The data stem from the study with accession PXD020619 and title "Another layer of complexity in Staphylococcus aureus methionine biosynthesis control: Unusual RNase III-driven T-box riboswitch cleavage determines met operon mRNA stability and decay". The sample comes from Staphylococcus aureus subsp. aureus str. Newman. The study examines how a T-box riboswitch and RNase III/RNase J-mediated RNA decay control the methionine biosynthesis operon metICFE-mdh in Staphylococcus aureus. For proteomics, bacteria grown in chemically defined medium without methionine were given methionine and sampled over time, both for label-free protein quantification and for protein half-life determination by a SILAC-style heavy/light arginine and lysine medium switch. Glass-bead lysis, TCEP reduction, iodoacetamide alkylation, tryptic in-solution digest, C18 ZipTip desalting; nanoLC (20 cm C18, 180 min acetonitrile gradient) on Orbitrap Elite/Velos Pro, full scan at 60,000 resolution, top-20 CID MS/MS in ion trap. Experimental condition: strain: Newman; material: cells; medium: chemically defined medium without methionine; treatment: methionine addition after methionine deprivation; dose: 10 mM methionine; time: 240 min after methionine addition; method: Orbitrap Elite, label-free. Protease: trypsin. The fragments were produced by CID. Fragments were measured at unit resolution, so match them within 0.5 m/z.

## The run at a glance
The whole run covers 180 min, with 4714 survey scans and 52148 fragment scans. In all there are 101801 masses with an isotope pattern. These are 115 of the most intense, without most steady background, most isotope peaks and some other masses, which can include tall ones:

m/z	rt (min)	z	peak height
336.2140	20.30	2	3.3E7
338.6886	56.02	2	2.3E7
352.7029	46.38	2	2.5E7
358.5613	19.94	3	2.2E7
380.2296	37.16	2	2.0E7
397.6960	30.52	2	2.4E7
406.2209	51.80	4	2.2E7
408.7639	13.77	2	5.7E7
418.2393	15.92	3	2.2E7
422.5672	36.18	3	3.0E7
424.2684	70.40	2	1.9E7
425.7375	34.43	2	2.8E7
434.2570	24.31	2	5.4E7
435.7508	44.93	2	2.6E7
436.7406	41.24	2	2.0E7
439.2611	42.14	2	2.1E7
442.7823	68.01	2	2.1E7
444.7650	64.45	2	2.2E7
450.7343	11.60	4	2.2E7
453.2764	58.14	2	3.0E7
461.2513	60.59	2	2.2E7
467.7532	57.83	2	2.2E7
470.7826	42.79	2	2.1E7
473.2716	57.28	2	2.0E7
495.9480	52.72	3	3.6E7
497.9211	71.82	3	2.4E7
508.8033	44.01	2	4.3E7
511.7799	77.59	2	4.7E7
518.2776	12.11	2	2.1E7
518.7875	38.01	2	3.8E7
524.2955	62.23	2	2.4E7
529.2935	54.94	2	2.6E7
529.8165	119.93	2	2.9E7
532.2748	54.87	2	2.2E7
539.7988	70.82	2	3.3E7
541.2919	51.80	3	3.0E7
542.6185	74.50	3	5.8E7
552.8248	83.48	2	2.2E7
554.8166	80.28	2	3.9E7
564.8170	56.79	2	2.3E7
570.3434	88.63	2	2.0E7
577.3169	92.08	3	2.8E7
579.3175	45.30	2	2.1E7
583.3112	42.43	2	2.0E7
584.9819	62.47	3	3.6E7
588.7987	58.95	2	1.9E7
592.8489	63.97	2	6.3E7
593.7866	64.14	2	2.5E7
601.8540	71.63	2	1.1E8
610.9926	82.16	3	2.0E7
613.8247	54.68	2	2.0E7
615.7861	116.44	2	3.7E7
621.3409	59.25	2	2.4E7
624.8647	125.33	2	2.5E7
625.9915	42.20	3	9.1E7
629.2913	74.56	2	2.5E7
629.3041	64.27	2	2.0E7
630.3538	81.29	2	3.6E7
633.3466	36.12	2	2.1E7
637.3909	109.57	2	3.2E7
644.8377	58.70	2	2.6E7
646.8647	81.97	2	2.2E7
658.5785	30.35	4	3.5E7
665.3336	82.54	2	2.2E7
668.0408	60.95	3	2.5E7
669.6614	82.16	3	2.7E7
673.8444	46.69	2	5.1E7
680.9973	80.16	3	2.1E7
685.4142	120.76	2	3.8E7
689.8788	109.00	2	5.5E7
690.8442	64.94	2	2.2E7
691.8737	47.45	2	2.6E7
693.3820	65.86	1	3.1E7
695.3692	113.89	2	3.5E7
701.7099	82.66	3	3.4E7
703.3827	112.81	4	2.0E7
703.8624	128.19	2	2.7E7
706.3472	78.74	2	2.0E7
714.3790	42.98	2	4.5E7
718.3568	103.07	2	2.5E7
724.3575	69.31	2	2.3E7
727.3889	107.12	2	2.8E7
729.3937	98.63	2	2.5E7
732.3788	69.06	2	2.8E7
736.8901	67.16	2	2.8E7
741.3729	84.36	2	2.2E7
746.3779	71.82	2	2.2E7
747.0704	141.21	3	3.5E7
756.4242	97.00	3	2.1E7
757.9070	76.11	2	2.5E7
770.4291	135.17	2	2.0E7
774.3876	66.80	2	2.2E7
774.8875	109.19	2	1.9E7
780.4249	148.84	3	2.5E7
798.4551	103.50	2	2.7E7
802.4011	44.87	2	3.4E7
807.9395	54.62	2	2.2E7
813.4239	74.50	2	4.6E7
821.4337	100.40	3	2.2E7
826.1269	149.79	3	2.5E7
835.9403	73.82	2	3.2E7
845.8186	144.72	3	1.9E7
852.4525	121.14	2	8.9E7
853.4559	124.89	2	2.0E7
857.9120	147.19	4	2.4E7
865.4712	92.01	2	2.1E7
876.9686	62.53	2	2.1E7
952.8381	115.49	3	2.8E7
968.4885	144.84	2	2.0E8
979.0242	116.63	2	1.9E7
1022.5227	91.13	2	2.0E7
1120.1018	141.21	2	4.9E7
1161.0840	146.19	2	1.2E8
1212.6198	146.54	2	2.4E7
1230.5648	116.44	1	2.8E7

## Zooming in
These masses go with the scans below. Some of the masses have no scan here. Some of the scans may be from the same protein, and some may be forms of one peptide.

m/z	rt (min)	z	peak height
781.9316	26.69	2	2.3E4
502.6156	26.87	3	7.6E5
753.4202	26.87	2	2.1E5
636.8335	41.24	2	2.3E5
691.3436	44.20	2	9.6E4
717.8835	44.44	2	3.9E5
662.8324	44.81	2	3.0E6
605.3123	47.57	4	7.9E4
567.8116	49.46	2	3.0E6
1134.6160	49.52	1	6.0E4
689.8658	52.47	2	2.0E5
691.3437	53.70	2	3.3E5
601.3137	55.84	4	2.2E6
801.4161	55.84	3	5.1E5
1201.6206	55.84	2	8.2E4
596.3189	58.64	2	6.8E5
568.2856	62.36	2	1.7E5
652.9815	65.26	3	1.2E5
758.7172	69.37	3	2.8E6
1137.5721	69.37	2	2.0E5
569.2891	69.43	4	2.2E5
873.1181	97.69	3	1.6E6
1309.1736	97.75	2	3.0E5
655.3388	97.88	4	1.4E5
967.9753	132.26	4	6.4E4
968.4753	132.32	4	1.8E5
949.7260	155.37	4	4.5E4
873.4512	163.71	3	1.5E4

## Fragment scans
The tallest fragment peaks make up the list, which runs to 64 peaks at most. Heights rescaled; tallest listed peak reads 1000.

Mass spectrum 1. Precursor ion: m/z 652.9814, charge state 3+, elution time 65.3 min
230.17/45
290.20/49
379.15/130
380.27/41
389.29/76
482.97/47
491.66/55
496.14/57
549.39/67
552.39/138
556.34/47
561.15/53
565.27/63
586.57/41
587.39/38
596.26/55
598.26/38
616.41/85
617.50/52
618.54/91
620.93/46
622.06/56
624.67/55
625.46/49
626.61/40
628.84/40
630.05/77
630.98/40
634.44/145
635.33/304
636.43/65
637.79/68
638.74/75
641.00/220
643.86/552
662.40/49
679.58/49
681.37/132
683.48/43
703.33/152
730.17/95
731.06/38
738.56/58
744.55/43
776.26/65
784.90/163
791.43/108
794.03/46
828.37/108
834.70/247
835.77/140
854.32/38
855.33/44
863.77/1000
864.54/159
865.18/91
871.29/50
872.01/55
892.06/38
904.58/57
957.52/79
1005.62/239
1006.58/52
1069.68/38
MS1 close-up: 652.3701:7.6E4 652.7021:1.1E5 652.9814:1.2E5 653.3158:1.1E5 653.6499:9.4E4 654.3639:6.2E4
Ions assigned: {"290.20": "y2 +DR", "389.29": "y3 +V", "552.39": "y4 +Y", "681.37": "y5 +E", "828.37": "y6 +F", "957.52": "y7 +E", "637.79": "y10++ +STE", "683.48": "b6", "703.33": "b12++", "784.90": "b13++ +Y", "834.70": "b14++ +V"}
Hits:
* RILNGESTEEFEYVDR | very strong
Source protein: Type II NADH:quinone oxidoreductase (SAV0941, Q99VE0)

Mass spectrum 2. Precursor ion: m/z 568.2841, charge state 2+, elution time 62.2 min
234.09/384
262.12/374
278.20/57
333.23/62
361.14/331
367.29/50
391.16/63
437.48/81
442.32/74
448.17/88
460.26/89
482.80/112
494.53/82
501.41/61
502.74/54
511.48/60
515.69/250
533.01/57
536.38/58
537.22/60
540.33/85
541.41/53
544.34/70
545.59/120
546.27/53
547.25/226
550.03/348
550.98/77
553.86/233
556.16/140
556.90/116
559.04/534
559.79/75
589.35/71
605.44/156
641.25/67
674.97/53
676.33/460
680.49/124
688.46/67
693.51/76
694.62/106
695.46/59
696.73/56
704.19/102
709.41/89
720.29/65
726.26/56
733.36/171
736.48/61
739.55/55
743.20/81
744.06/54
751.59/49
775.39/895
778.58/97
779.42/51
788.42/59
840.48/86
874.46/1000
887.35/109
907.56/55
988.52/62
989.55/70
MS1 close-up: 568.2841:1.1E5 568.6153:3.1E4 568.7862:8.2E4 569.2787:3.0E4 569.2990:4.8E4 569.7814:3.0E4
Ions assigned: {"448.17": "y4", "547.25": "y5 +V", "676.33": "y6 +E", "775.39": "y7 +V", "874.46": "y8 +V", "262.12": "b2 +[+57.0215]-GF", "361.14": "b3 +V", "460.26": "b4 +V", "589.35": "b5 +E", "688.46": "b6 +V", "989.55": "b9 +DGE", "442.32": "b4-H2O", "234.09": "a2", "559.04": "precursor-H2O++"}
Hits:
* [+57.0215]-GFVVEVDGEK | moderate
Source protein: Type II NADH:quinone oxidoreductase (SAV0941, Q99VE0), if the peptide is right

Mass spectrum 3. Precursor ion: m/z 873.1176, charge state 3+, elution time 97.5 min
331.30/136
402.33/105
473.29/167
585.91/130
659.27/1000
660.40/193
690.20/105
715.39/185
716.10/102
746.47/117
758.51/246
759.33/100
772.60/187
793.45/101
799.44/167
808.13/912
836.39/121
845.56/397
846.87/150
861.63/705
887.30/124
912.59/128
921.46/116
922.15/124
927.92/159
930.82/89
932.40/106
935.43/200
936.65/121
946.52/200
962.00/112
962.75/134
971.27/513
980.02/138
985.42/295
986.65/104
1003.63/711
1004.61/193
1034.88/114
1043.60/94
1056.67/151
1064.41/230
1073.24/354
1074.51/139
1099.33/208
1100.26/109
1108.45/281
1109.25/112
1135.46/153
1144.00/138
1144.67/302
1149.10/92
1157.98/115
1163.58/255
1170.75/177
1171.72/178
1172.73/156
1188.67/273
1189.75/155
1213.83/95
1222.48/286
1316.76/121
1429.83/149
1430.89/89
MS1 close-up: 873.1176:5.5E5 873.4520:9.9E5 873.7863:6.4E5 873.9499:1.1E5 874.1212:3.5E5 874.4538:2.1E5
Ions assigned: {"331.30": "y3 +GVR", "402.33": "y4 +A", "473.29": "y5 +A", "758.51": "y7 +VW", "845.56": "y8 +S", "946.52": "y9 +T", "1003.63": "y10 +G", "1074.51": "y11 +A", "1157.98": "y22++", "746.47": "b7", "932.40": "b9 +GE", "1316.76": "b12 +KQQ", "772.60": "b14++ +LN", "808.13": "b15++ +A", "836.39": "b16++ +G", "887.30": "b17++ +T", "930.82": "b18++ +S", "980.02": "b19++ +V", "1073.24": "b20++ +W", "1144.00": "b22++ +AA", "1222.48": "b24++ +GV", "1056.67": "y11-H2O", "971.27": "b19-H2O++", "659.27": "b12++ or y6", "715.39": "b13++ or y14++", "1043.60": "y20++ or b10-NH3", "1108.45": "y21++ or b21++", "1188.67": "b11 or y12", "1429.83": "y14 or b13", "759.33": "y7 isotope", "1004.61": "y10 isotope"}
Hits:
* GFVVEVDGEKQQLNAGTSVWAAGVR | very strong
Source protein: Type II NADH:quinone oxidoreductase (SAV0941, Q99VE0)

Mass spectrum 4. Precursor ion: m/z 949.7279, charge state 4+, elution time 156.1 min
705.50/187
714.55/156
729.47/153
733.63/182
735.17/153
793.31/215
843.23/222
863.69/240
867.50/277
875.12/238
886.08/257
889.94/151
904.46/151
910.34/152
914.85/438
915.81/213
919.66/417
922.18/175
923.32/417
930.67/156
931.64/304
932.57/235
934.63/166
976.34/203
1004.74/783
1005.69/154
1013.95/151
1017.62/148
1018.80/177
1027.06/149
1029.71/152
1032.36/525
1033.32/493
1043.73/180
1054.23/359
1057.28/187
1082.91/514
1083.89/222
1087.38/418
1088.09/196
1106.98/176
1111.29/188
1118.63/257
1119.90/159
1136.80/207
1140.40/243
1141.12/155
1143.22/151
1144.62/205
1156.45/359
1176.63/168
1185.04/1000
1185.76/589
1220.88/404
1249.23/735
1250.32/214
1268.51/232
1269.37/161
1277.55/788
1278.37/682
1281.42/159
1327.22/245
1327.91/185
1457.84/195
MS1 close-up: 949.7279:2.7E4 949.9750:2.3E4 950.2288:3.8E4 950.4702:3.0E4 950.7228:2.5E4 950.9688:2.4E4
Ions assigned: no assignments
Hits: unknown

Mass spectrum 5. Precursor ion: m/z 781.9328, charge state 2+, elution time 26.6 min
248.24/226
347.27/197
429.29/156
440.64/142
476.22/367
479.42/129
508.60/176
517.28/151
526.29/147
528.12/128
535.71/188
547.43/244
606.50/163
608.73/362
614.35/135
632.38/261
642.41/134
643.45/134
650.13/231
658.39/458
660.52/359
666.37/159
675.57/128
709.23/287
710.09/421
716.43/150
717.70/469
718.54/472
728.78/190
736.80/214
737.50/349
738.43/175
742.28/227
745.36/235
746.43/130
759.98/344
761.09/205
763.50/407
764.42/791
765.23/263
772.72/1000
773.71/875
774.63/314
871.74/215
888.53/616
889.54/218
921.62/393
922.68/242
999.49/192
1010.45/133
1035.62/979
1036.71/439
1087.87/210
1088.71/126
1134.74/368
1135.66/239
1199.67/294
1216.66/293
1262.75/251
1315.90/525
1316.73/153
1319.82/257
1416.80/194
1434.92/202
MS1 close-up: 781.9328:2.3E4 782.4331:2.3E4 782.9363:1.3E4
Ions assigned: {"248.24": "y2 +TK", "347.27": "y3 +V", "476.22": "y4 +E", "547.43": "y5 +A", "675.57": "y6 +Q", "921.62": "y8 +FV", "1035.62": "y9 +N", "1134.74": "y10 +V", "1319.82": "y11 +K[+57.0215]", "660.52": "y11++", "1434.92": "y12 +D", "429.29": "b3 +KDK[+57.0215]", "642.41": "b5 +VN", "888.53": "b7 +FV", "1216.66": "b10 +QAE", "1315.90": "b11 +V", "1416.80": "b12 +T", "1199.67": "b10-NH3", "614.35": "a5", "658.39": "b11++ or y6-NH3", "772.72": "precursor-H2O++", "889.54": "b7 isotope", "922.68": "y8 isotope", "1036.71": "y9 isotope", "1135.66": "y10 isotope", "1316.73": "b11 isotope"}
Hits:
* KDK[+57.0215]VNFVQAEVTK | moderate
* KD[+57.0215]KVNFVQAEVTK | very weak
Positional isomers that this scan does not fully resolve.
Source protein: Type II NADH:quinone oxidoreductase (SAV0941, Q99VE0), if the peptide is right

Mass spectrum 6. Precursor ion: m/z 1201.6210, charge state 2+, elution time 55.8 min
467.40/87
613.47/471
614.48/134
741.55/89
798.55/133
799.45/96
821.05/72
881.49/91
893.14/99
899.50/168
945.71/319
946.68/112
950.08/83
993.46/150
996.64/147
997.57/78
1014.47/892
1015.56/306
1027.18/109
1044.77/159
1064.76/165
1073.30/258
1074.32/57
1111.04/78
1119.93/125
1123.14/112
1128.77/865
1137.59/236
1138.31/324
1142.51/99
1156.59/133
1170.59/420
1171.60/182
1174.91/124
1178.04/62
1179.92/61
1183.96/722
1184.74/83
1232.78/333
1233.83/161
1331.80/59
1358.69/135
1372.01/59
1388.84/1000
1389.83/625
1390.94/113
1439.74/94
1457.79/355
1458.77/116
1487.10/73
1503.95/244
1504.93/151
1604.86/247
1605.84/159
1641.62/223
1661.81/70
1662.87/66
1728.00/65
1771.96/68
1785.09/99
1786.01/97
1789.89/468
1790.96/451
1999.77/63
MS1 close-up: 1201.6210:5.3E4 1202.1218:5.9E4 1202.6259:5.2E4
Ions assigned: {"613.47": "y6", "741.55": "y7 +K", "798.55": "y8 +G", "945.71": "y9 +F", "1044.77": "y10 +V", "1232.78": "y12 +GM", "1331.80": "y13 +V", "1388.84": "y14 +G", "1503.95": "y15 +D", "821.05": "y16++ +H", "1728.00": "y17 +S", "1785.09": "y18 +G", "893.14": "y18++", "993.46": "y20++ +SL", "1073.30": "y21++ +C[+57.0215]", "899.50": "b9", "1014.47": "b10 +D", "1170.59": "b12 +GV", "1358.69": "b14 +GM", "1457.79": "b15 +V", "1604.86": "b16 +F", "1661.81": "b17 +G", "1789.89": "b18 +K", "1128.77": "b23++", "881.49": "b9-H2O", "996.64": "b10-H2O", "1439.74": "b15-H2O", "1771.96": "b18-H2O", "614.48": "y6 isotope", "946.68": "y9 isotope", "997.57": "b10-H2O isotope", "1015.56": "b10 isotope", "1171.60": "b12 isotope", "1233.83": "y12 isotope", "1389.83": "y14 isotope", "1458.77": "b15 isotope", "1504.93": "y15 isotope", "1605.84": "b16 isotope", "1662.87": "b17 isotope", "1786.01": "y18 isotope", "1790.96": "b18 isotope"}
Hits:
* GTVC[+57.0215]SLGSHDGVGMVFGKPIAGKK | very strong
Source protein: Type II NADH:quinone oxidoreductase (SAV0941, Q99VE0)

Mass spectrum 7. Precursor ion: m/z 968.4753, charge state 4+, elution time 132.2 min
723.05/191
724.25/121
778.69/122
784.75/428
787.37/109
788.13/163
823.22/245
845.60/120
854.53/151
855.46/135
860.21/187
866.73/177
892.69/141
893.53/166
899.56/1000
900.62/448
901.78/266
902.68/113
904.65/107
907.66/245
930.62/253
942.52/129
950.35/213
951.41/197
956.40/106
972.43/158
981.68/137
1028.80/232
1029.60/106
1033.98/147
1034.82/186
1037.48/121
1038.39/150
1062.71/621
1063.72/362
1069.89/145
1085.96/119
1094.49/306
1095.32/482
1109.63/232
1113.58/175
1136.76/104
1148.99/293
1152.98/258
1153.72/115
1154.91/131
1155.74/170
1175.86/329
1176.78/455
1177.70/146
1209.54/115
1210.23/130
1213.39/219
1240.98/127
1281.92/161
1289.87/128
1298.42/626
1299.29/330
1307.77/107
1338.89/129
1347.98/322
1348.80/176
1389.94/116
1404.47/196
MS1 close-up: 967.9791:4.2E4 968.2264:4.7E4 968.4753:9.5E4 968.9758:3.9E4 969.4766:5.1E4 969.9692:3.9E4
Ions assigned: {"899.56": "y8", "1062.71": "y9 +Y", "1175.86": "y10 +L", "1389.94": "y12 +DV", "1069.89": "y19++", "1148.99": "y21++ +AS", "1213.39": "y22++ +E", "1281.92": "y23++ +H", "1307.77": "b10", "723.05": "b11++ +H", "823.22": "b13++ +EA", "866.73": "b14++ +S", "930.62": "b16++ +AG", "1037.48": "b18++ +TL", "1094.49": "b19++ +N", "784.75": "b20+++ +Y", "1240.98": "b21++ +E", "1298.42": "b22++ +D", "1347.98": "b23++ +V", "1404.47": "b24++ +L", "900.62": "y8 isotope", "1063.72": "y9 isotope"}
Hits:
* NEYHYEATWLHEASAGTLNYEDVLYPVESVLKK as its M+2 isotope | weak
* NEYHYEATWLHEASAGTLN[+0.9840]YEDVLYPVESVLKK as its M+1 isotope | weak
Either deamidation, or the instrument picked a heavier isotope.
Source protein: Type II NADH:quinone oxidoreductase (SAV0941, Q99VE0)

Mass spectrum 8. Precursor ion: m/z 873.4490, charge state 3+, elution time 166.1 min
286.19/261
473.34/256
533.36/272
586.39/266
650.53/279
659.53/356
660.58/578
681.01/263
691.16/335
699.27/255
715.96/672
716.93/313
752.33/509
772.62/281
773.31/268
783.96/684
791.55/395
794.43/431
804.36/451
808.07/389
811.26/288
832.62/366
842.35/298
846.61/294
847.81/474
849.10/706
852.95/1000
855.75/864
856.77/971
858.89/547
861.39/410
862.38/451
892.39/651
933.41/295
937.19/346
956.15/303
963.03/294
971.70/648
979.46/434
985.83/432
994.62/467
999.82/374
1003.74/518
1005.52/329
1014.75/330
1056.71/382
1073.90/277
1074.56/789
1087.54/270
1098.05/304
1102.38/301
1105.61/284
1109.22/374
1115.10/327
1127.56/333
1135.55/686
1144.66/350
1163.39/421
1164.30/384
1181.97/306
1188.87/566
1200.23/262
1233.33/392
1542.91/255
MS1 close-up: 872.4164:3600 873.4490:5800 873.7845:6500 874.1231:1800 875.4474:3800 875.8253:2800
Ions assigned: {"473.34": "y5", "659.53": "y6 +W", "1003.74": "y10", "1074.56": "y11 +A", "1188.87": "y12 +N", "937.19": "y18++", "994.62": "y19++ +D", "772.62": "y22+++ +VEV", "773.31": "b14++", "1073.90": "b20++", "1144.66": "b22++ +AA", "286.19": "b3-H2O", "650.53": "b12-H2O++"}
Hits:
* GFVVEVDGEKQ[+0.9840]QLNAGTSVWAAGVR | weak
* GFVVEVDGEKQQ[+0.9840]LNAGTSVWAAGVR | very weak
* GFVVEVDGEKQQLN[+0.9840]AGTSVWAAGVR | very weak
Positional isomers that this scan does not fully resolve.
Source protein: Type II NADH:quinone oxidoreductase (SAV0941, Q99VE0), if the peptide is right

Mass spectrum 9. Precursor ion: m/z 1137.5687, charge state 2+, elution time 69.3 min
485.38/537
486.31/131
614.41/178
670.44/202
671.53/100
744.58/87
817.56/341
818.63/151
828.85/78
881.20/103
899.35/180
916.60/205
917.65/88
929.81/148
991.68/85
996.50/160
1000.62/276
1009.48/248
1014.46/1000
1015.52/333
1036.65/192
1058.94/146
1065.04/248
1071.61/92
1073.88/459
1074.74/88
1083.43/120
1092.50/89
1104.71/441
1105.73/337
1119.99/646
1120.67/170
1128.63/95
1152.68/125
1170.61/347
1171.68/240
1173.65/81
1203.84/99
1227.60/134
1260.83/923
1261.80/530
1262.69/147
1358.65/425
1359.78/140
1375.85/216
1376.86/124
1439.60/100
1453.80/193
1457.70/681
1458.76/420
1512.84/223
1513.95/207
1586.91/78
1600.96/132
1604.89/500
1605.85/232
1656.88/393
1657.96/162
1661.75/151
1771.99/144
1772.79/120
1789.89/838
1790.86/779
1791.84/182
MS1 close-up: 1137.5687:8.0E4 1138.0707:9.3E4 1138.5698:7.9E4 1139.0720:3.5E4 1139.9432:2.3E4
Compared with scan 6, this peptide measures about 128.10 Da lighter. Shared peaks include scan 6's b9, b10, b12, b14, b15, b16, b17 and b18. Shifted by that mass: that scan's y6 to 485.38 (y5 here), y8 to 670.44 (y7 here), y9 to 817.56 (y8 here), y10 to 916.60 (y9 here), y12 to 1104.71 (y11 here).
Ions assigned: {"485.38": "y5", "670.44": "y7 +GK", "817.56": "y8 +F", "916.60": "y9 +V", "1104.71": "y11 +GM", "1203.84": "y12 +V", "1260.83": "y13 +G", "1375.85": "y14 +D", "1512.84": "y15 +H", "1656.88": "y17 +GS", "828.85": "y17++", "899.35": "b9", "1014.46": "b10 +D", "1071.61": "b11 +G", "1170.61": "b12 +V", "1227.60": "b13 +G", "614.41": "b13++", "1358.65": "b14 +M", "1457.70": "b15 +V", "1604.89": "b16 +F", "1661.75": "b17 +G", "1789.89": "b18 +K", "996.50": "b10-H2O", "1586.91": "b16-H2O", "1128.63": "precursor-H2O++", "486.31": "y5 isotope", "671.53": "y7 isotope", "818.63": "y8 isotope", "917.65": "y9 isotope", "1015.52": "b10 isotope", "1105.73": "y11 isotope", "1171.68": "b12 isotope", "1261.80": "y13 isotope", "1359.78": "b14 isotope", "1376.86": "y14 isotope", "1458.76": "b15 isotope", "1513.95": "y15 isotope", "1605.85": "b16 isotope", "1657.96": "y17 isotope", "1790.86": "b18 isotope"}
Hits:
* GTVC[+57.0215]SLGSHDGVGMVFGKPIAGK | very strong
Source protein: Type II NADH:quinone oxidoreductase (SAV0941, Q99VE0)

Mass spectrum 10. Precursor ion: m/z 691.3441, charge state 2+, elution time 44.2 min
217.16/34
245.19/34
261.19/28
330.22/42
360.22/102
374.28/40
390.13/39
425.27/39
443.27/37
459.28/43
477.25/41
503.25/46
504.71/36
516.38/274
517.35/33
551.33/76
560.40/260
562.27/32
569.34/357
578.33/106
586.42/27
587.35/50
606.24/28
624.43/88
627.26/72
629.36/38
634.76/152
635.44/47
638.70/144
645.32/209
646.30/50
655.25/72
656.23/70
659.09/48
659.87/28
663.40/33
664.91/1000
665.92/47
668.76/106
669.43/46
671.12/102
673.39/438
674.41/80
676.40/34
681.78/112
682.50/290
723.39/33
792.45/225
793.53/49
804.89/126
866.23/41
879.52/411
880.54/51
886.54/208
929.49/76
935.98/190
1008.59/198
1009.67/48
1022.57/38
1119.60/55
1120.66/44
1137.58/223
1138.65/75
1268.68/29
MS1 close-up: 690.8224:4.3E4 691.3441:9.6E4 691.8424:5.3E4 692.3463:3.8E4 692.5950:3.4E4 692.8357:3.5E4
Ions assigned: {"360.22": "y2 +K[+57.0215]R", "459.28": "y3 +V", "516.38": "y4 +G", "645.32": "y5 +E", "792.45": "y6 +F", "879.52": "y7 +S", "1008.59": "y8 +E", "1137.58": "y9 +E", "569.34": "y9++", "1268.68": "y10 +M", "634.76": "y10++", "245.19": "b2 +LM", "374.28": "b3 +E", "503.25": "b4 +E", "1022.57": "b9", "1119.60": "y9-H2O", "560.40": "y9-H2O++", "217.16": "a2", "562.27": "a5", "682.50": "precursor-H2O++", "517.35": "y4 isotope", "646.30": "y5 isotope", "793.53": "y6 isotope", "880.54": "y7 isotope", "1009.67": "y8 isotope", "1120.66": "y9-H2O isotope", "1138.65": "y9 isotope"}
Hits:
* LMEESFEGVK[+57.0215]R | moderate
Source protein: Type II NADH:quinone oxidoreductase (SAV0941, Q99VE0), if the peptide is right

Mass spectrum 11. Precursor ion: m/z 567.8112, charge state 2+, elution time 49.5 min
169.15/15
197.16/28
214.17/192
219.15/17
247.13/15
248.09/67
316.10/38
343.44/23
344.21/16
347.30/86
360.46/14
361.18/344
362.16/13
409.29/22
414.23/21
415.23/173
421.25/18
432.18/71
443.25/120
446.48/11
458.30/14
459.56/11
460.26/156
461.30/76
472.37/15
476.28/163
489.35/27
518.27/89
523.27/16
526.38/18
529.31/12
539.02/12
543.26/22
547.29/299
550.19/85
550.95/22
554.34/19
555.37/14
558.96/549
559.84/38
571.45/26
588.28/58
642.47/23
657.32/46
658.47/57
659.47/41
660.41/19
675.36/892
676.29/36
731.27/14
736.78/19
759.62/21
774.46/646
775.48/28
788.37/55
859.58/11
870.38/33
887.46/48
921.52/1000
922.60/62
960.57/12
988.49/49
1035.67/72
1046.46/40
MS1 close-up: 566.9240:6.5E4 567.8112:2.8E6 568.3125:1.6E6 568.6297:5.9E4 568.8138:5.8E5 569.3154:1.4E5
Ions assigned: {"248.09": "y2 +TK", "347.30": "y3 +V", "476.28": "y4 +E", "547.29": "y5 +A", "675.36": "y6 +Q", "774.46": "y7 +V", "921.52": "y8 +F", "1035.67": "y9 +N", "518.27": "y9++", "214.17": "b2 +VN", "361.18": "b3 +F", "460.26": "b4 +V", "588.28": "b5 +Q", "788.37": "b7 +AE", "887.46": "b8 +V", "988.49": "b9 +T", "657.32": "y6-H2O", "197.16": "b2-NH3", "443.25": "b4-NH3", "642.47": "b6-NH3", "870.38": "b8-NH3", "432.18": "a4", "558.96": "precursor-H2O++", "362.16": "b3 isotope", "676.29": "y6 isotope", "775.48": "y7 isotope", "922.60": "y8 isotope"}
Hits:
* VNFVQAEVTK | very strong
Source protein: Type II NADH:quinone oxidoreductase (SAV0941, Q99VE0)

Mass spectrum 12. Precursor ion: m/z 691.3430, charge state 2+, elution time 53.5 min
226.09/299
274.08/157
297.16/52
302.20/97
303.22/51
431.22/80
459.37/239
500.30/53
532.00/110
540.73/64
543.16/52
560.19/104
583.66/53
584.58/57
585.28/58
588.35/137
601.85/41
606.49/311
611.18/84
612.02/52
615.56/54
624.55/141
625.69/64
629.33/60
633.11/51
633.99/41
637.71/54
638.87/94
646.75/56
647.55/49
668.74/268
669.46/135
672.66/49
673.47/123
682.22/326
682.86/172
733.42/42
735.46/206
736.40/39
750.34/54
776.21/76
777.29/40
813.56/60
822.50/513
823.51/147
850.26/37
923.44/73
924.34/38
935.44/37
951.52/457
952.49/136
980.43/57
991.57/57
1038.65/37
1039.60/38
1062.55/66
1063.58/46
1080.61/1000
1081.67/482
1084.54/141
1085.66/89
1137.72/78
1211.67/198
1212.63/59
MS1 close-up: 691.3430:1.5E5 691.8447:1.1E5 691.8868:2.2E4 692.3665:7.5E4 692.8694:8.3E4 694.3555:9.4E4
Ions assigned: {"303.22": "y2 +KR", "459.37": "y4 +GV", "588.35": "y5 +E", "735.46": "y6 +F", "822.50": "y7 +S", "951.52": "y8 +E", "1080.61": "y9 +E", "1211.67": "y10 +M", "606.49": "y10++", "302.20": "b2 +[+57.0215]-LM", "431.22": "b3 +E", "560.19": "b4 +E", "923.44": "b7 +SFE", "980.43": "b8 +G", "1062.55": "y9-H2O", "532.00": "y9-H2O++", "629.33": "b5-H2O", "274.08": "a2", "682.22": "precursor-H2O++", "736.40": "y6 isotope", "823.51": "y7 isotope", "924.34": "b7 isotope", "952.49": "y8 isotope", "1081.67": "y9 isotope", "1212.63": "y10 isotope"}
Hits:
* [+57.0215]-LMEESFEGVKR | moderate
Source protein: Type II NADH:quinone oxidoreductase (SAV0941, Q99VE0), if the peptide is right

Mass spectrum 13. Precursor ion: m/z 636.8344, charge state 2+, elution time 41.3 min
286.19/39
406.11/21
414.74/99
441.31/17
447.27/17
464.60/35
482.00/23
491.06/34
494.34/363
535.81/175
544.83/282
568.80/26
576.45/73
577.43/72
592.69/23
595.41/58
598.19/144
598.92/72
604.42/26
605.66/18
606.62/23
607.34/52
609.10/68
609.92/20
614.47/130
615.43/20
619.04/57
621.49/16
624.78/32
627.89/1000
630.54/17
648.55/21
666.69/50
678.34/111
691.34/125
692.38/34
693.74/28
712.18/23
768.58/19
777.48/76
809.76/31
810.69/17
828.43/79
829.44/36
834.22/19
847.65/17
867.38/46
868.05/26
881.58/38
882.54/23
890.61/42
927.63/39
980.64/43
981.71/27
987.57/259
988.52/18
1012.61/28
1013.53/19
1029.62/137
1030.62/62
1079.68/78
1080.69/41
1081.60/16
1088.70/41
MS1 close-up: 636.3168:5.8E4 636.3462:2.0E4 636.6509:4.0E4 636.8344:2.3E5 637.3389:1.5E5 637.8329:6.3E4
Ions assigned: {"447.27": "y3 +NE[+57.0215]K", "607.34": "y4 +C[+57.0215]", "678.34": "y5 +A", "777.48": "y6 +V", "890.61": "y7 +I", "987.57": "y8 +P", "494.34": "y8++", "1088.70": "y9 +T", "544.83": "y9++", "286.19": "b3 +IAT", "595.41": "b6 +PIV", "535.81": "y9-H2O++", "648.55": "b7-H2O", "627.89": "precursor-H2O++", "988.52": "y8 isotope"}
Hits:
* IATPIVAC[+57.0215]NE[+57.0215]K | weak
* IATPIVAC[+57.0215]NEK[+57.0215] | very weak
Positional isomers that this scan does not fully resolve.
Source protein: Type II NADH:quinone oxidoreductase (SAV0941, Q99VE0), if the peptide is right

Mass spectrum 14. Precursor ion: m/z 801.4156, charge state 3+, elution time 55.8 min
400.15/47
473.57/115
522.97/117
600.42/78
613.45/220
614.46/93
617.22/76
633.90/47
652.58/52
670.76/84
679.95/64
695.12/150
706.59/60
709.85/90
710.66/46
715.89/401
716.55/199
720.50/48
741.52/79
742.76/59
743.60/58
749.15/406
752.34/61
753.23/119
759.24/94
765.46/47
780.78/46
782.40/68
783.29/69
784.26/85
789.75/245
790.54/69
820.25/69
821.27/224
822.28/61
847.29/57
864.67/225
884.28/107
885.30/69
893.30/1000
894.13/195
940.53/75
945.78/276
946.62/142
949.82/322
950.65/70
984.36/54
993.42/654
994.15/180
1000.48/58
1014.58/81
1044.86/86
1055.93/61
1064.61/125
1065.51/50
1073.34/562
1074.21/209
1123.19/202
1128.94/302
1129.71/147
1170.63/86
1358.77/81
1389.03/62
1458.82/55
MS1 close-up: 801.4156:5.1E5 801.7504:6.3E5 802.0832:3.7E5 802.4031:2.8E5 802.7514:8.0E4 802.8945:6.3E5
The same neutral mass as scan 6, at another charge and at about the same time. Shared peaks include scan 6's y6, y7, y9, y10, y16++, y18++, y20++ and y21++.
Ions assigned: {"613.45": "y6", "741.52": "y7 +K", "945.78": "y9 +FG", "473.57": "y9++", "1044.86": "y10 +V", "522.97": "y10++", "695.12": "y14++", "752.34": "y15++ +D", "821.27": "y16++ +H", "864.67": "y17++ +S", "893.30": "y18++ +G", "949.82": "y19++ +L", "993.42": "y20++ +S", "1073.34": "y21++ +C[+57.0215]", "715.89": "y21+++", "749.15": "y22+++ +V", "1014.58": "b10", "1170.63": "b12 +GV", "1358.77": "b14 +GM", "679.95": "b14++", "1000.48": "b20++", "1128.94": "b23++ +AGK", "940.53": "y19-H2O++", "600.42": "b6-H2O", "670.76": "b14-H2O++", "720.50": "b15-H2O++", "946.62": "y9 isotope"}
Hits:
* GTVC[+57.0215]SLGSHDGVGMVFGKPIAGKK | very strong
Source protein: Type II NADH:quinone oxidoreductase (SAV0941, Q99VE0)

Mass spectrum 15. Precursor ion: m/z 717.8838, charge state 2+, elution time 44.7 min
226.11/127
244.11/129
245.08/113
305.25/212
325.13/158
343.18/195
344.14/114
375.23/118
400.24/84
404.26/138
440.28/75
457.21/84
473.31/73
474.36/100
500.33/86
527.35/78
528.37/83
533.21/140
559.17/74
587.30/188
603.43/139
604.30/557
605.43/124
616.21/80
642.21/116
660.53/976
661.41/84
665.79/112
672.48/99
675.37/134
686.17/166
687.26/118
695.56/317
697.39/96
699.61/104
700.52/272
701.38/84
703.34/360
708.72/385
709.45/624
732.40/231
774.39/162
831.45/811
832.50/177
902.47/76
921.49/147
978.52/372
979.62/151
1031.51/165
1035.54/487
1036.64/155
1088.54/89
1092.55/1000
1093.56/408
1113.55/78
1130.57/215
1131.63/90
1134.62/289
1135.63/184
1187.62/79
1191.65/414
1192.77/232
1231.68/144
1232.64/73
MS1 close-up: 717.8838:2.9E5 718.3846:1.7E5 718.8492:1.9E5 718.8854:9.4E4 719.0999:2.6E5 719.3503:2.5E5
Ions assigned: no assignments
Hits: unassigned

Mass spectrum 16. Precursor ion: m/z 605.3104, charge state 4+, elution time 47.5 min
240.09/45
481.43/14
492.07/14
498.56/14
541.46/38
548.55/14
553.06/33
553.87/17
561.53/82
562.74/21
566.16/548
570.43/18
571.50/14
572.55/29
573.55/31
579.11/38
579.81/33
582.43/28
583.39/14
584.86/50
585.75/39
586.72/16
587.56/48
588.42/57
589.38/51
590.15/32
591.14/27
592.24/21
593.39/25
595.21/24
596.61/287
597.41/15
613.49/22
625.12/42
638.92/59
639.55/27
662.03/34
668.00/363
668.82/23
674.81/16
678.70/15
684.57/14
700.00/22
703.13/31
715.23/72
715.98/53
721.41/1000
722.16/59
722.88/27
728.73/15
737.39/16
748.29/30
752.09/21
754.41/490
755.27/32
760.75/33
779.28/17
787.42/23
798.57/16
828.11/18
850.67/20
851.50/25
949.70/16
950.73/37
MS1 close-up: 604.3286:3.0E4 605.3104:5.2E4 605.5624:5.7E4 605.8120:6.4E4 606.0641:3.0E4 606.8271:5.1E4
Against scan 14, the neutral mass is about 15.99 Da heavier. Recurring here: that scan's y6. Shifted by that mass, divided by the ion's charge: that scan's y14++ to 703.13, y21+++ to 721.41, y22+++ to 754.41.
Ions assigned: {"613.49": "y6", "703.13": "y14++", "668.00": "y20+++", "721.41": "y21+++ +C[+57.0215]", "754.41": "y22+++ +V", "240.09": "b3-H2O"}
Hits:
* GTVC[+57.0215]SLGSHDGVGM[+15.9949]VFGKPIAGKK | very strong
Source protein: Type II NADH:quinone oxidoreductase (SAV0941, Q99VE0)

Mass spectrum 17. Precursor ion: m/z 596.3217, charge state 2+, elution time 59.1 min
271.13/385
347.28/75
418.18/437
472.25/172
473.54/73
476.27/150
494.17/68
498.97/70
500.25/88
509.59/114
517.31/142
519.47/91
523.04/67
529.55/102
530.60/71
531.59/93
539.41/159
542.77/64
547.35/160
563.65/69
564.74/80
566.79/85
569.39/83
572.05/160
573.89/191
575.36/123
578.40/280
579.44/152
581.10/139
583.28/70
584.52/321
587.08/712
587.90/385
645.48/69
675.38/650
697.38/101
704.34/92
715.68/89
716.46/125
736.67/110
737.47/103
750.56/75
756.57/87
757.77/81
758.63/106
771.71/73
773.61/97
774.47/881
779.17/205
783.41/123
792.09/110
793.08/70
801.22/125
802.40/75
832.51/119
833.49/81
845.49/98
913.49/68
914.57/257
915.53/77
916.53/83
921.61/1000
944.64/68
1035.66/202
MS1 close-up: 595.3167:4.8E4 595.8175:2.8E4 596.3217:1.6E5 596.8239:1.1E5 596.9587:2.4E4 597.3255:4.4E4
Against scan 11, the neutral mass is about 57.02 Da heavier. The peaks in common include scan 11's y3, y4, y5, y6, y7, y8 and y9. Moved by the same mass: scan 11's b2 to 271.13, b3 to 418.18, b4 to 517.31, b5 to 645.48, b7 to 845.49.
Ions assigned: {"347.28": "y3 +VTK", "476.27": "y4 +E", "547.35": "y5 +A", "675.38": "y6 +Q", "774.47": "y7 +V", "921.61": "y8 +F", "1035.66": "y9 +N", "271.13": "b2 +[+57.0215]-VN", "418.18": "b3 +F", "517.31": "b4 +V", "645.48": "b5 +Q", "716.46": "b6 +A", "845.49": "b7 +E", "944.64": "b8 +V", "500.25": "b4-NH3", "916.53": "a8", "587.08": "precursor-H2O++"}
Hits:
* [+57.0215]-VNFVQAEVTK | strong
Source protein: Type II NADH:quinone oxidoreductase (SAV0941, Q99VE0)

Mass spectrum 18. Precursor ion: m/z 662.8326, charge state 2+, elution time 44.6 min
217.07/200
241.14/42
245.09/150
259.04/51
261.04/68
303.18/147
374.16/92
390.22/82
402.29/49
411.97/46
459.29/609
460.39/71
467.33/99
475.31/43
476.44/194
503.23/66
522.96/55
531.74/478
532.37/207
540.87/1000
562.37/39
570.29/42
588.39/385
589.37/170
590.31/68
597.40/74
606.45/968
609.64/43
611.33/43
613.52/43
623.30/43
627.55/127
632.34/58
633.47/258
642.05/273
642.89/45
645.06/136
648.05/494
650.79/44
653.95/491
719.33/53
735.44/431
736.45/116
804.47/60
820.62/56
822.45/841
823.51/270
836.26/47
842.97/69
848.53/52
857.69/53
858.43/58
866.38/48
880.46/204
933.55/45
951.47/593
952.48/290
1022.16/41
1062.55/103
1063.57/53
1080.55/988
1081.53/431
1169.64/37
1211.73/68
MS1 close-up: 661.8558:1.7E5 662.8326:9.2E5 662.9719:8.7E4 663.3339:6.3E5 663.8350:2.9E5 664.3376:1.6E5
Ions assigned: {"303.18": "y2 +KR", "402.29": "y3 +V", "459.29": "y4 +G", "588.39": "y5 +E", "735.44": "y6 +F", "822.45": "y7 +S", "411.97": "y7++", "951.47": "y8 +E", "476.44": "y8++", "1080.55": "y9 +E", "540.87": "y9++", "606.45": "y10++ +M", "245.09": "b2 +LM", "374.16": "b3 +E", "503.23": "b4 +E", "866.38": "b7 +SFE", "570.29": "y5-H2O", "804.47": "y7-H2O", "933.55": "y8-H2O", "467.33": "y8-H2O++", "1062.55": "y9-H2O", "719.33": "b6-H2O", "217.07": "a2", "475.31": "a4", "653.95": "precursor-H2O++", "460.39": "y4 isotope", "589.37": "y5 isotope", "736.45": "y6 isotope", "823.51": "y7 isotope", "952.48": "y8 isotope", "1081.53": "y9 isotope"}
Hits:
* LMEESFEGVKR | very strong
Source protein: Type II NADH:quinone oxidoreductase (SAV0941, Q99VE0)

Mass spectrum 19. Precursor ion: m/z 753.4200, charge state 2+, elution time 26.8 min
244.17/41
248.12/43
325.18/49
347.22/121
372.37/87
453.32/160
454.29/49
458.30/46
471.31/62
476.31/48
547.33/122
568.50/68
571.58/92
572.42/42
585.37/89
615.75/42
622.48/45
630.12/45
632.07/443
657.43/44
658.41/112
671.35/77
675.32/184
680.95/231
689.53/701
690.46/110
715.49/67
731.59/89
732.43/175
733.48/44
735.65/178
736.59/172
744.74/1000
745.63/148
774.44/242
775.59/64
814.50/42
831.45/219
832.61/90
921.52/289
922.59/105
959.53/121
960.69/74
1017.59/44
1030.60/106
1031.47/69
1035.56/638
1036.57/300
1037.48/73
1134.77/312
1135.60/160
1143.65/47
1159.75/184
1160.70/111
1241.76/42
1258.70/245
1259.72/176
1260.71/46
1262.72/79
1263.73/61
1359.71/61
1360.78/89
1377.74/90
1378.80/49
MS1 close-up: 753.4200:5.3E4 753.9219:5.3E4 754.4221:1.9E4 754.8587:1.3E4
Against scan 17, the neutral mass is about 314.20 Da heavier. Recurring here: that scan's y3, y4, y5, y6, y7, y8 and y9. Moved by the same mass: scan 17's b2 to 585.37 (b5 here), b3 to 732.43 (b6 here), b4 to 831.45 (b7 here), b5 to 959.53 (b8 here), b6 to 1030.60 (b9 here).
Ions assigned: {"248.12": "y2 +TK", "347.22": "y3 +V", "476.31": "y4 +E", "547.33": "y5 +A", "675.32": "y6 +Q", "774.44": "y7 +V", "921.52": "y8 +F", "1035.56": "y9 +N", "1134.77": "y10 +V", "1262.72": "y11 +K", "632.07": "y11++", "1377.74": "y12 +D", "689.53": "y12++", "244.17": "b2 +KD", "372.37": "b3 +K", "471.31": "b4 +V", "585.37": "b5 +N", "732.43": "b6 +F", "831.45": "b7 +V", "959.53": "b8 +Q", "1030.60": "b9 +A", "1159.75": "b10 +E", "1258.70": "b11 +V", "458.30": "y4-H2O", "657.43": "y6-H2O", "658.41": "y6-NH3", "1017.59": "y9-H2O", "1360.78": "y12-NH3", "453.32": "b4-H2O", "715.49": "b6-NH3", "814.50": "b7-NH3", "1241.76": "b11-NH3", "744.74": "precursor-H2O++", "733.48": "b6 isotope", "775.59": "y7 isotope", "832.61": "b7 isotope", "922.59": "y8 isotope", "960.69": "b8 isotope", "1031.47": "b9 isotope", "1036.57": "y9 isotope", "1135.60": "y10 isotope", "1160.70": "b10 isotope", "1259.72": "b11 isotope", "1263.73": "y11 isotope", "1378.80": "y12 isotope"}
Hits:
* KDKVNFVQAEVTK | very strong
Source protein: Type II NADH:quinone oxidoreductase (SAV0941, Q99VE0)

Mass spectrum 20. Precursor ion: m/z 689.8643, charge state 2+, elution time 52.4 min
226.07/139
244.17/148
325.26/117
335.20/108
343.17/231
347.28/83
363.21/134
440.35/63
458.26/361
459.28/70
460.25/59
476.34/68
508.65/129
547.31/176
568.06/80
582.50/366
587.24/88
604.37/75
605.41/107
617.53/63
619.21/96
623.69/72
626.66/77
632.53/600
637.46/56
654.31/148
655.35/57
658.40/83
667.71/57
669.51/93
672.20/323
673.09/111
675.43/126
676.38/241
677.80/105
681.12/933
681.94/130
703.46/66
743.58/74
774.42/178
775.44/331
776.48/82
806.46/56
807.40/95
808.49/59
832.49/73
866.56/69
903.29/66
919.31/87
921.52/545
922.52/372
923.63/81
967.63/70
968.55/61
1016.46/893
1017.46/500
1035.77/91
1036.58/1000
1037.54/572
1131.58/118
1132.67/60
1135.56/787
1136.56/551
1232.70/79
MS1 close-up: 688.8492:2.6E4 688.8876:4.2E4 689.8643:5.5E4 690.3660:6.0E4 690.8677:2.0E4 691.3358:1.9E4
Relative to scan 19, the neutral mass is about 127.11 Da lighter. Recurring here: scan 19's y3, y4, y5, y6, y7, y8 and y11++. Moved by the same mass: scan 19's b5 to 458.26 (b4 here), b6 to 605.41 (b5 here), b8 to 832.49 (b7 here), b11 to 1131.58 (b10 here), y11 to 1135.56 (y10 here).
Ions assigned: {"347.28": "y3 +VTK", "476.34": "y4 +E", "547.31": "y5 +A", "675.43": "y6 +Q", "774.42": "y7 +V", "921.52": "y8 +F", "1036.58": "y9 +N[+0.9840]", "1135.56": "y10 +V", "632.53": "y11++ +K", "244.17": "b2 +DK", "343.17": "b3 +V", "458.26": "b4 +N[+0.9840]", "605.41": "b5 +F", "832.49": "b7 +VQ", "1131.58": "b10 +AEV", "1232.70": "b11 +T", "658.40": "y6-NH3", "226.07": "b2-H2O", "325.26": "b3-H2O", "440.35": "b4-H2O", "587.24": "b5-H2O", "676.38": "a6", "681.12": "precursor-H2O++", "922.52": "y8 isotope", "1037.54": "y9 isotope", "1132.67": "b10 isotope", "1136.56": "y10 isotope"}
Hits:
* DKVN[+0.9840]FVQAEVTK | weak
* DKVNFVQ[+0.9840]AEVTK | weak
Positional isomers that this scan does not fully resolve.
Source protein: Type II NADH:quinone oxidoreductase (SAV0941, Q99VE0)

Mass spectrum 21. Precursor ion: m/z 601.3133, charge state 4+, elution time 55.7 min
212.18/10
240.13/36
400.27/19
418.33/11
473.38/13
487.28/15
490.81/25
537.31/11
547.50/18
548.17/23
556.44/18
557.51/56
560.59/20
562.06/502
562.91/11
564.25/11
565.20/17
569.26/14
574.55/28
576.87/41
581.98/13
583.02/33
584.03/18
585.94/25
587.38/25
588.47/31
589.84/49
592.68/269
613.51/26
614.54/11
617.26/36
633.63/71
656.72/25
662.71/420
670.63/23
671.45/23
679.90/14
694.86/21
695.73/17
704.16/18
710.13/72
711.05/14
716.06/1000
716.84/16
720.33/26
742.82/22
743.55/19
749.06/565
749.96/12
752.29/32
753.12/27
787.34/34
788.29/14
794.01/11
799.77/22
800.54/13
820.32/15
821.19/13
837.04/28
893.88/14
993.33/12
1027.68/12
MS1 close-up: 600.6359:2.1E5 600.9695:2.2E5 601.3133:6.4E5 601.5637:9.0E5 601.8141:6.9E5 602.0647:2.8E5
The same neutral mass as scan 14, at another charge and at about the same time. Recurring here: scan 14's y6, y14++, y21+++ and y22+++.
Ions assigned: {"613.51": "y6", "588.47": "y11++", "694.86": "y14++ +GVG", "662.71": "y20+++", "716.06": "y21+++ +C[+57.0215]", "749.06": "y22+++ +V", "585.94": "b12++", "240.13": "b3-H2O", "720.33": "b15-H2O++", "614.54": "y6 isotope"}
Hits:
* GTVC[+57.0215]SLGSHDGVGMVFGKPIAGKK | very strong
Source protein: Type II NADH:quinone oxidoreductase (SAV0941, Q99VE0)

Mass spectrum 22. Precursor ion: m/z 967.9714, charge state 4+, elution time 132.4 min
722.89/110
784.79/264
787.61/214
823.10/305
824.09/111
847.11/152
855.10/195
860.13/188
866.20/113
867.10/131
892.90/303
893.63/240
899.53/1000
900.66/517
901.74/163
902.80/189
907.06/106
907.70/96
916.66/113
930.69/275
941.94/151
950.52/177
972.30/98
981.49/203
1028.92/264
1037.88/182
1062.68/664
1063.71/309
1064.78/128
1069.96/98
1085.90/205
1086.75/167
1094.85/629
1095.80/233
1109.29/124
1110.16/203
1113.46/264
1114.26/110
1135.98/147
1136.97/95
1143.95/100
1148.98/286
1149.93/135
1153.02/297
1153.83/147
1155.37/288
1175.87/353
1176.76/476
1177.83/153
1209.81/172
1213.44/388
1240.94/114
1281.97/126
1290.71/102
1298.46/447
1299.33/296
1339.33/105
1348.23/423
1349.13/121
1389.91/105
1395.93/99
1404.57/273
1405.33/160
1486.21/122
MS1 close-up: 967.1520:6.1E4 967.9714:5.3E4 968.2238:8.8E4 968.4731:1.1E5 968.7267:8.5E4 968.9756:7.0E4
Ions assigned: {"899.53": "y8", "1062.68": "y9 +Y", "1175.87": "y10 +L", "1389.91": "y12 +DV", "1069.96": "y19++", "1113.46": "y20++ +S", "1213.44": "y22++ +EA", "1281.97": "y23++ +H", "722.89": "b11++", "787.61": "b12++ +E", "823.10": "b13++ +A", "930.69": "b16++ +SAG", "1094.85": "b19++ +TLN", "1298.46": "b22++ +YED", "900.66": "y8 isotope", "1063.71": "y9 isotope"}
Hits:
* NEYHYEATWLHEASAGTLNYEDVLYPVESVLKK | very strong
Source protein: Type II NADH:quinone oxidoreductase (SAV0941, Q99VE0)

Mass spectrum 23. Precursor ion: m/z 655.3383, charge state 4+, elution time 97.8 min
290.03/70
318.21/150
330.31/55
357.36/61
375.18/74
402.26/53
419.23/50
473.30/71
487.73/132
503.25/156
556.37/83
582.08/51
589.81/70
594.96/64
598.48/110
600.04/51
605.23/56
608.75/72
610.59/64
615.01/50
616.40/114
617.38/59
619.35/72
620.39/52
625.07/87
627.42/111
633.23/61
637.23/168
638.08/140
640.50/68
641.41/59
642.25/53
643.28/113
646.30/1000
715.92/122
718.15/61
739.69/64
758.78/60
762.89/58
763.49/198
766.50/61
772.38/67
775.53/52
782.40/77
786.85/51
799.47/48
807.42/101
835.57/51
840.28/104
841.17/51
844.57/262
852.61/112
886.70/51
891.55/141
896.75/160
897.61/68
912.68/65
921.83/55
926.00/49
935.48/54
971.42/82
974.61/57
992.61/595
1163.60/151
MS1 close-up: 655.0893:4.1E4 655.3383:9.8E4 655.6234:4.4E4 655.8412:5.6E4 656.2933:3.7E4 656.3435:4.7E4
Ions assigned: no assignments
Hits: unidentified

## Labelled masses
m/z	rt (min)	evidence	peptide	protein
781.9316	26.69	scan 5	KDK[+57.0215]VNFVQAEVTK (uncertain)	SAV0941, if the peptide is right
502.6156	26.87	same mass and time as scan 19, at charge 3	KDKVNFVQAEVTK	SAV0941
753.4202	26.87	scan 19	KDKVNFVQAEVTK	SAV0941
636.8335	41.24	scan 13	IATPIVAC[+57.0215]NE[+57.0215]K (uncertain)	SAV0941, if the peptide is right
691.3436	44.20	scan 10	LMEESFEGVK[+57.0215]R (uncertain)	SAV0941, if the peptide is right
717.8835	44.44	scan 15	unassigned	-
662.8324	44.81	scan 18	LMEESFEGVKR	SAV0941
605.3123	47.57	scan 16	GTVC[+57.0215]SLGSHDGVGM[+15.9949]VFGKPIAGKK	SAV0941
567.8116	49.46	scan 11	VNFVQAEVTK	SAV0941
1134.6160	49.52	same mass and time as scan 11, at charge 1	VNFVQAEVTK	SAV0941
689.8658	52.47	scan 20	DKVN[+0.9840]FVQAEVTK (site uncertain)	SAV0941
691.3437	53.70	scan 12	[+57.0215]-LMEESFEGVKR (uncertain)	SAV0941, if the peptide is right
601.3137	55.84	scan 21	GTVC[+57.0215]SLGSHDGVGMVFGKPIAGKK	SAV0941
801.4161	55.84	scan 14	GTVC[+57.0215]SLGSHDGVGMVFGKPIAGKK	SAV0941
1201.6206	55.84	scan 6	GTVC[+57.0215]SLGSHDGVGMVFGKPIAGKK	SAV0941
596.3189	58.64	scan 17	[+57.0215]-VNFVQAEVTK	SAV0941
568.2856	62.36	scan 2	[+57.0215]-GFVVEVDGEK (uncertain)	SAV0941, if the peptide is right
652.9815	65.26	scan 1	RILNGESTEEFEYVDR	SAV0941
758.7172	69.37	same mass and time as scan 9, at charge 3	GTVC[+57.0215]SLGSHDGVGMVFGKPIAGK	SAV0941
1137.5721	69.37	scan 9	GTVC[+57.0215]SLGSHDGVGMVFGKPIAGK	SAV0941
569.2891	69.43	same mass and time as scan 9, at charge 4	GTVC[+57.0215]SLGSHDGVGMVFGKPIAGK	SAV0941
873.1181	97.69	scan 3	GFVVEVDGEKQQLNAGTSVWAAGVR	SAV0941
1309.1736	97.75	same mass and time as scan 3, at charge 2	GFVVEVDGEKQQLNAGTSVWAAGVR	SAV0941
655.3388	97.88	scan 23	unassigned	-
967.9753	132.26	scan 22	NEYHYEATWLHEASAGTLNYEDVLYPVESVLKK	SAV0941
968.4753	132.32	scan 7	NEYHYEATWLHEASAGTLNYEDVLYPVESVLKK as its M+2 isotope (uncertain)	SAV0941
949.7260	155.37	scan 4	unassigned	-
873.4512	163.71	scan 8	GFVVEVDGEKQ[+0.9840]QLNAGTSVWAAGVR (only a guess)	SAV0941, if the peptide is right

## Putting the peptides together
- Scans 1, 3, 6, 7, 9, 11, 14, 16, 17, 18, 19, 20, 21 and 22: 9 peptides of Type II NADH:quinone oxidoreductase (SAV0941, Q99VE0). These scans cover residues 41-85, 242-266, 270-280 and 335-374 of its 402 residues. Scans 2, 5, 8, 10, 12 and 13 may belong here too.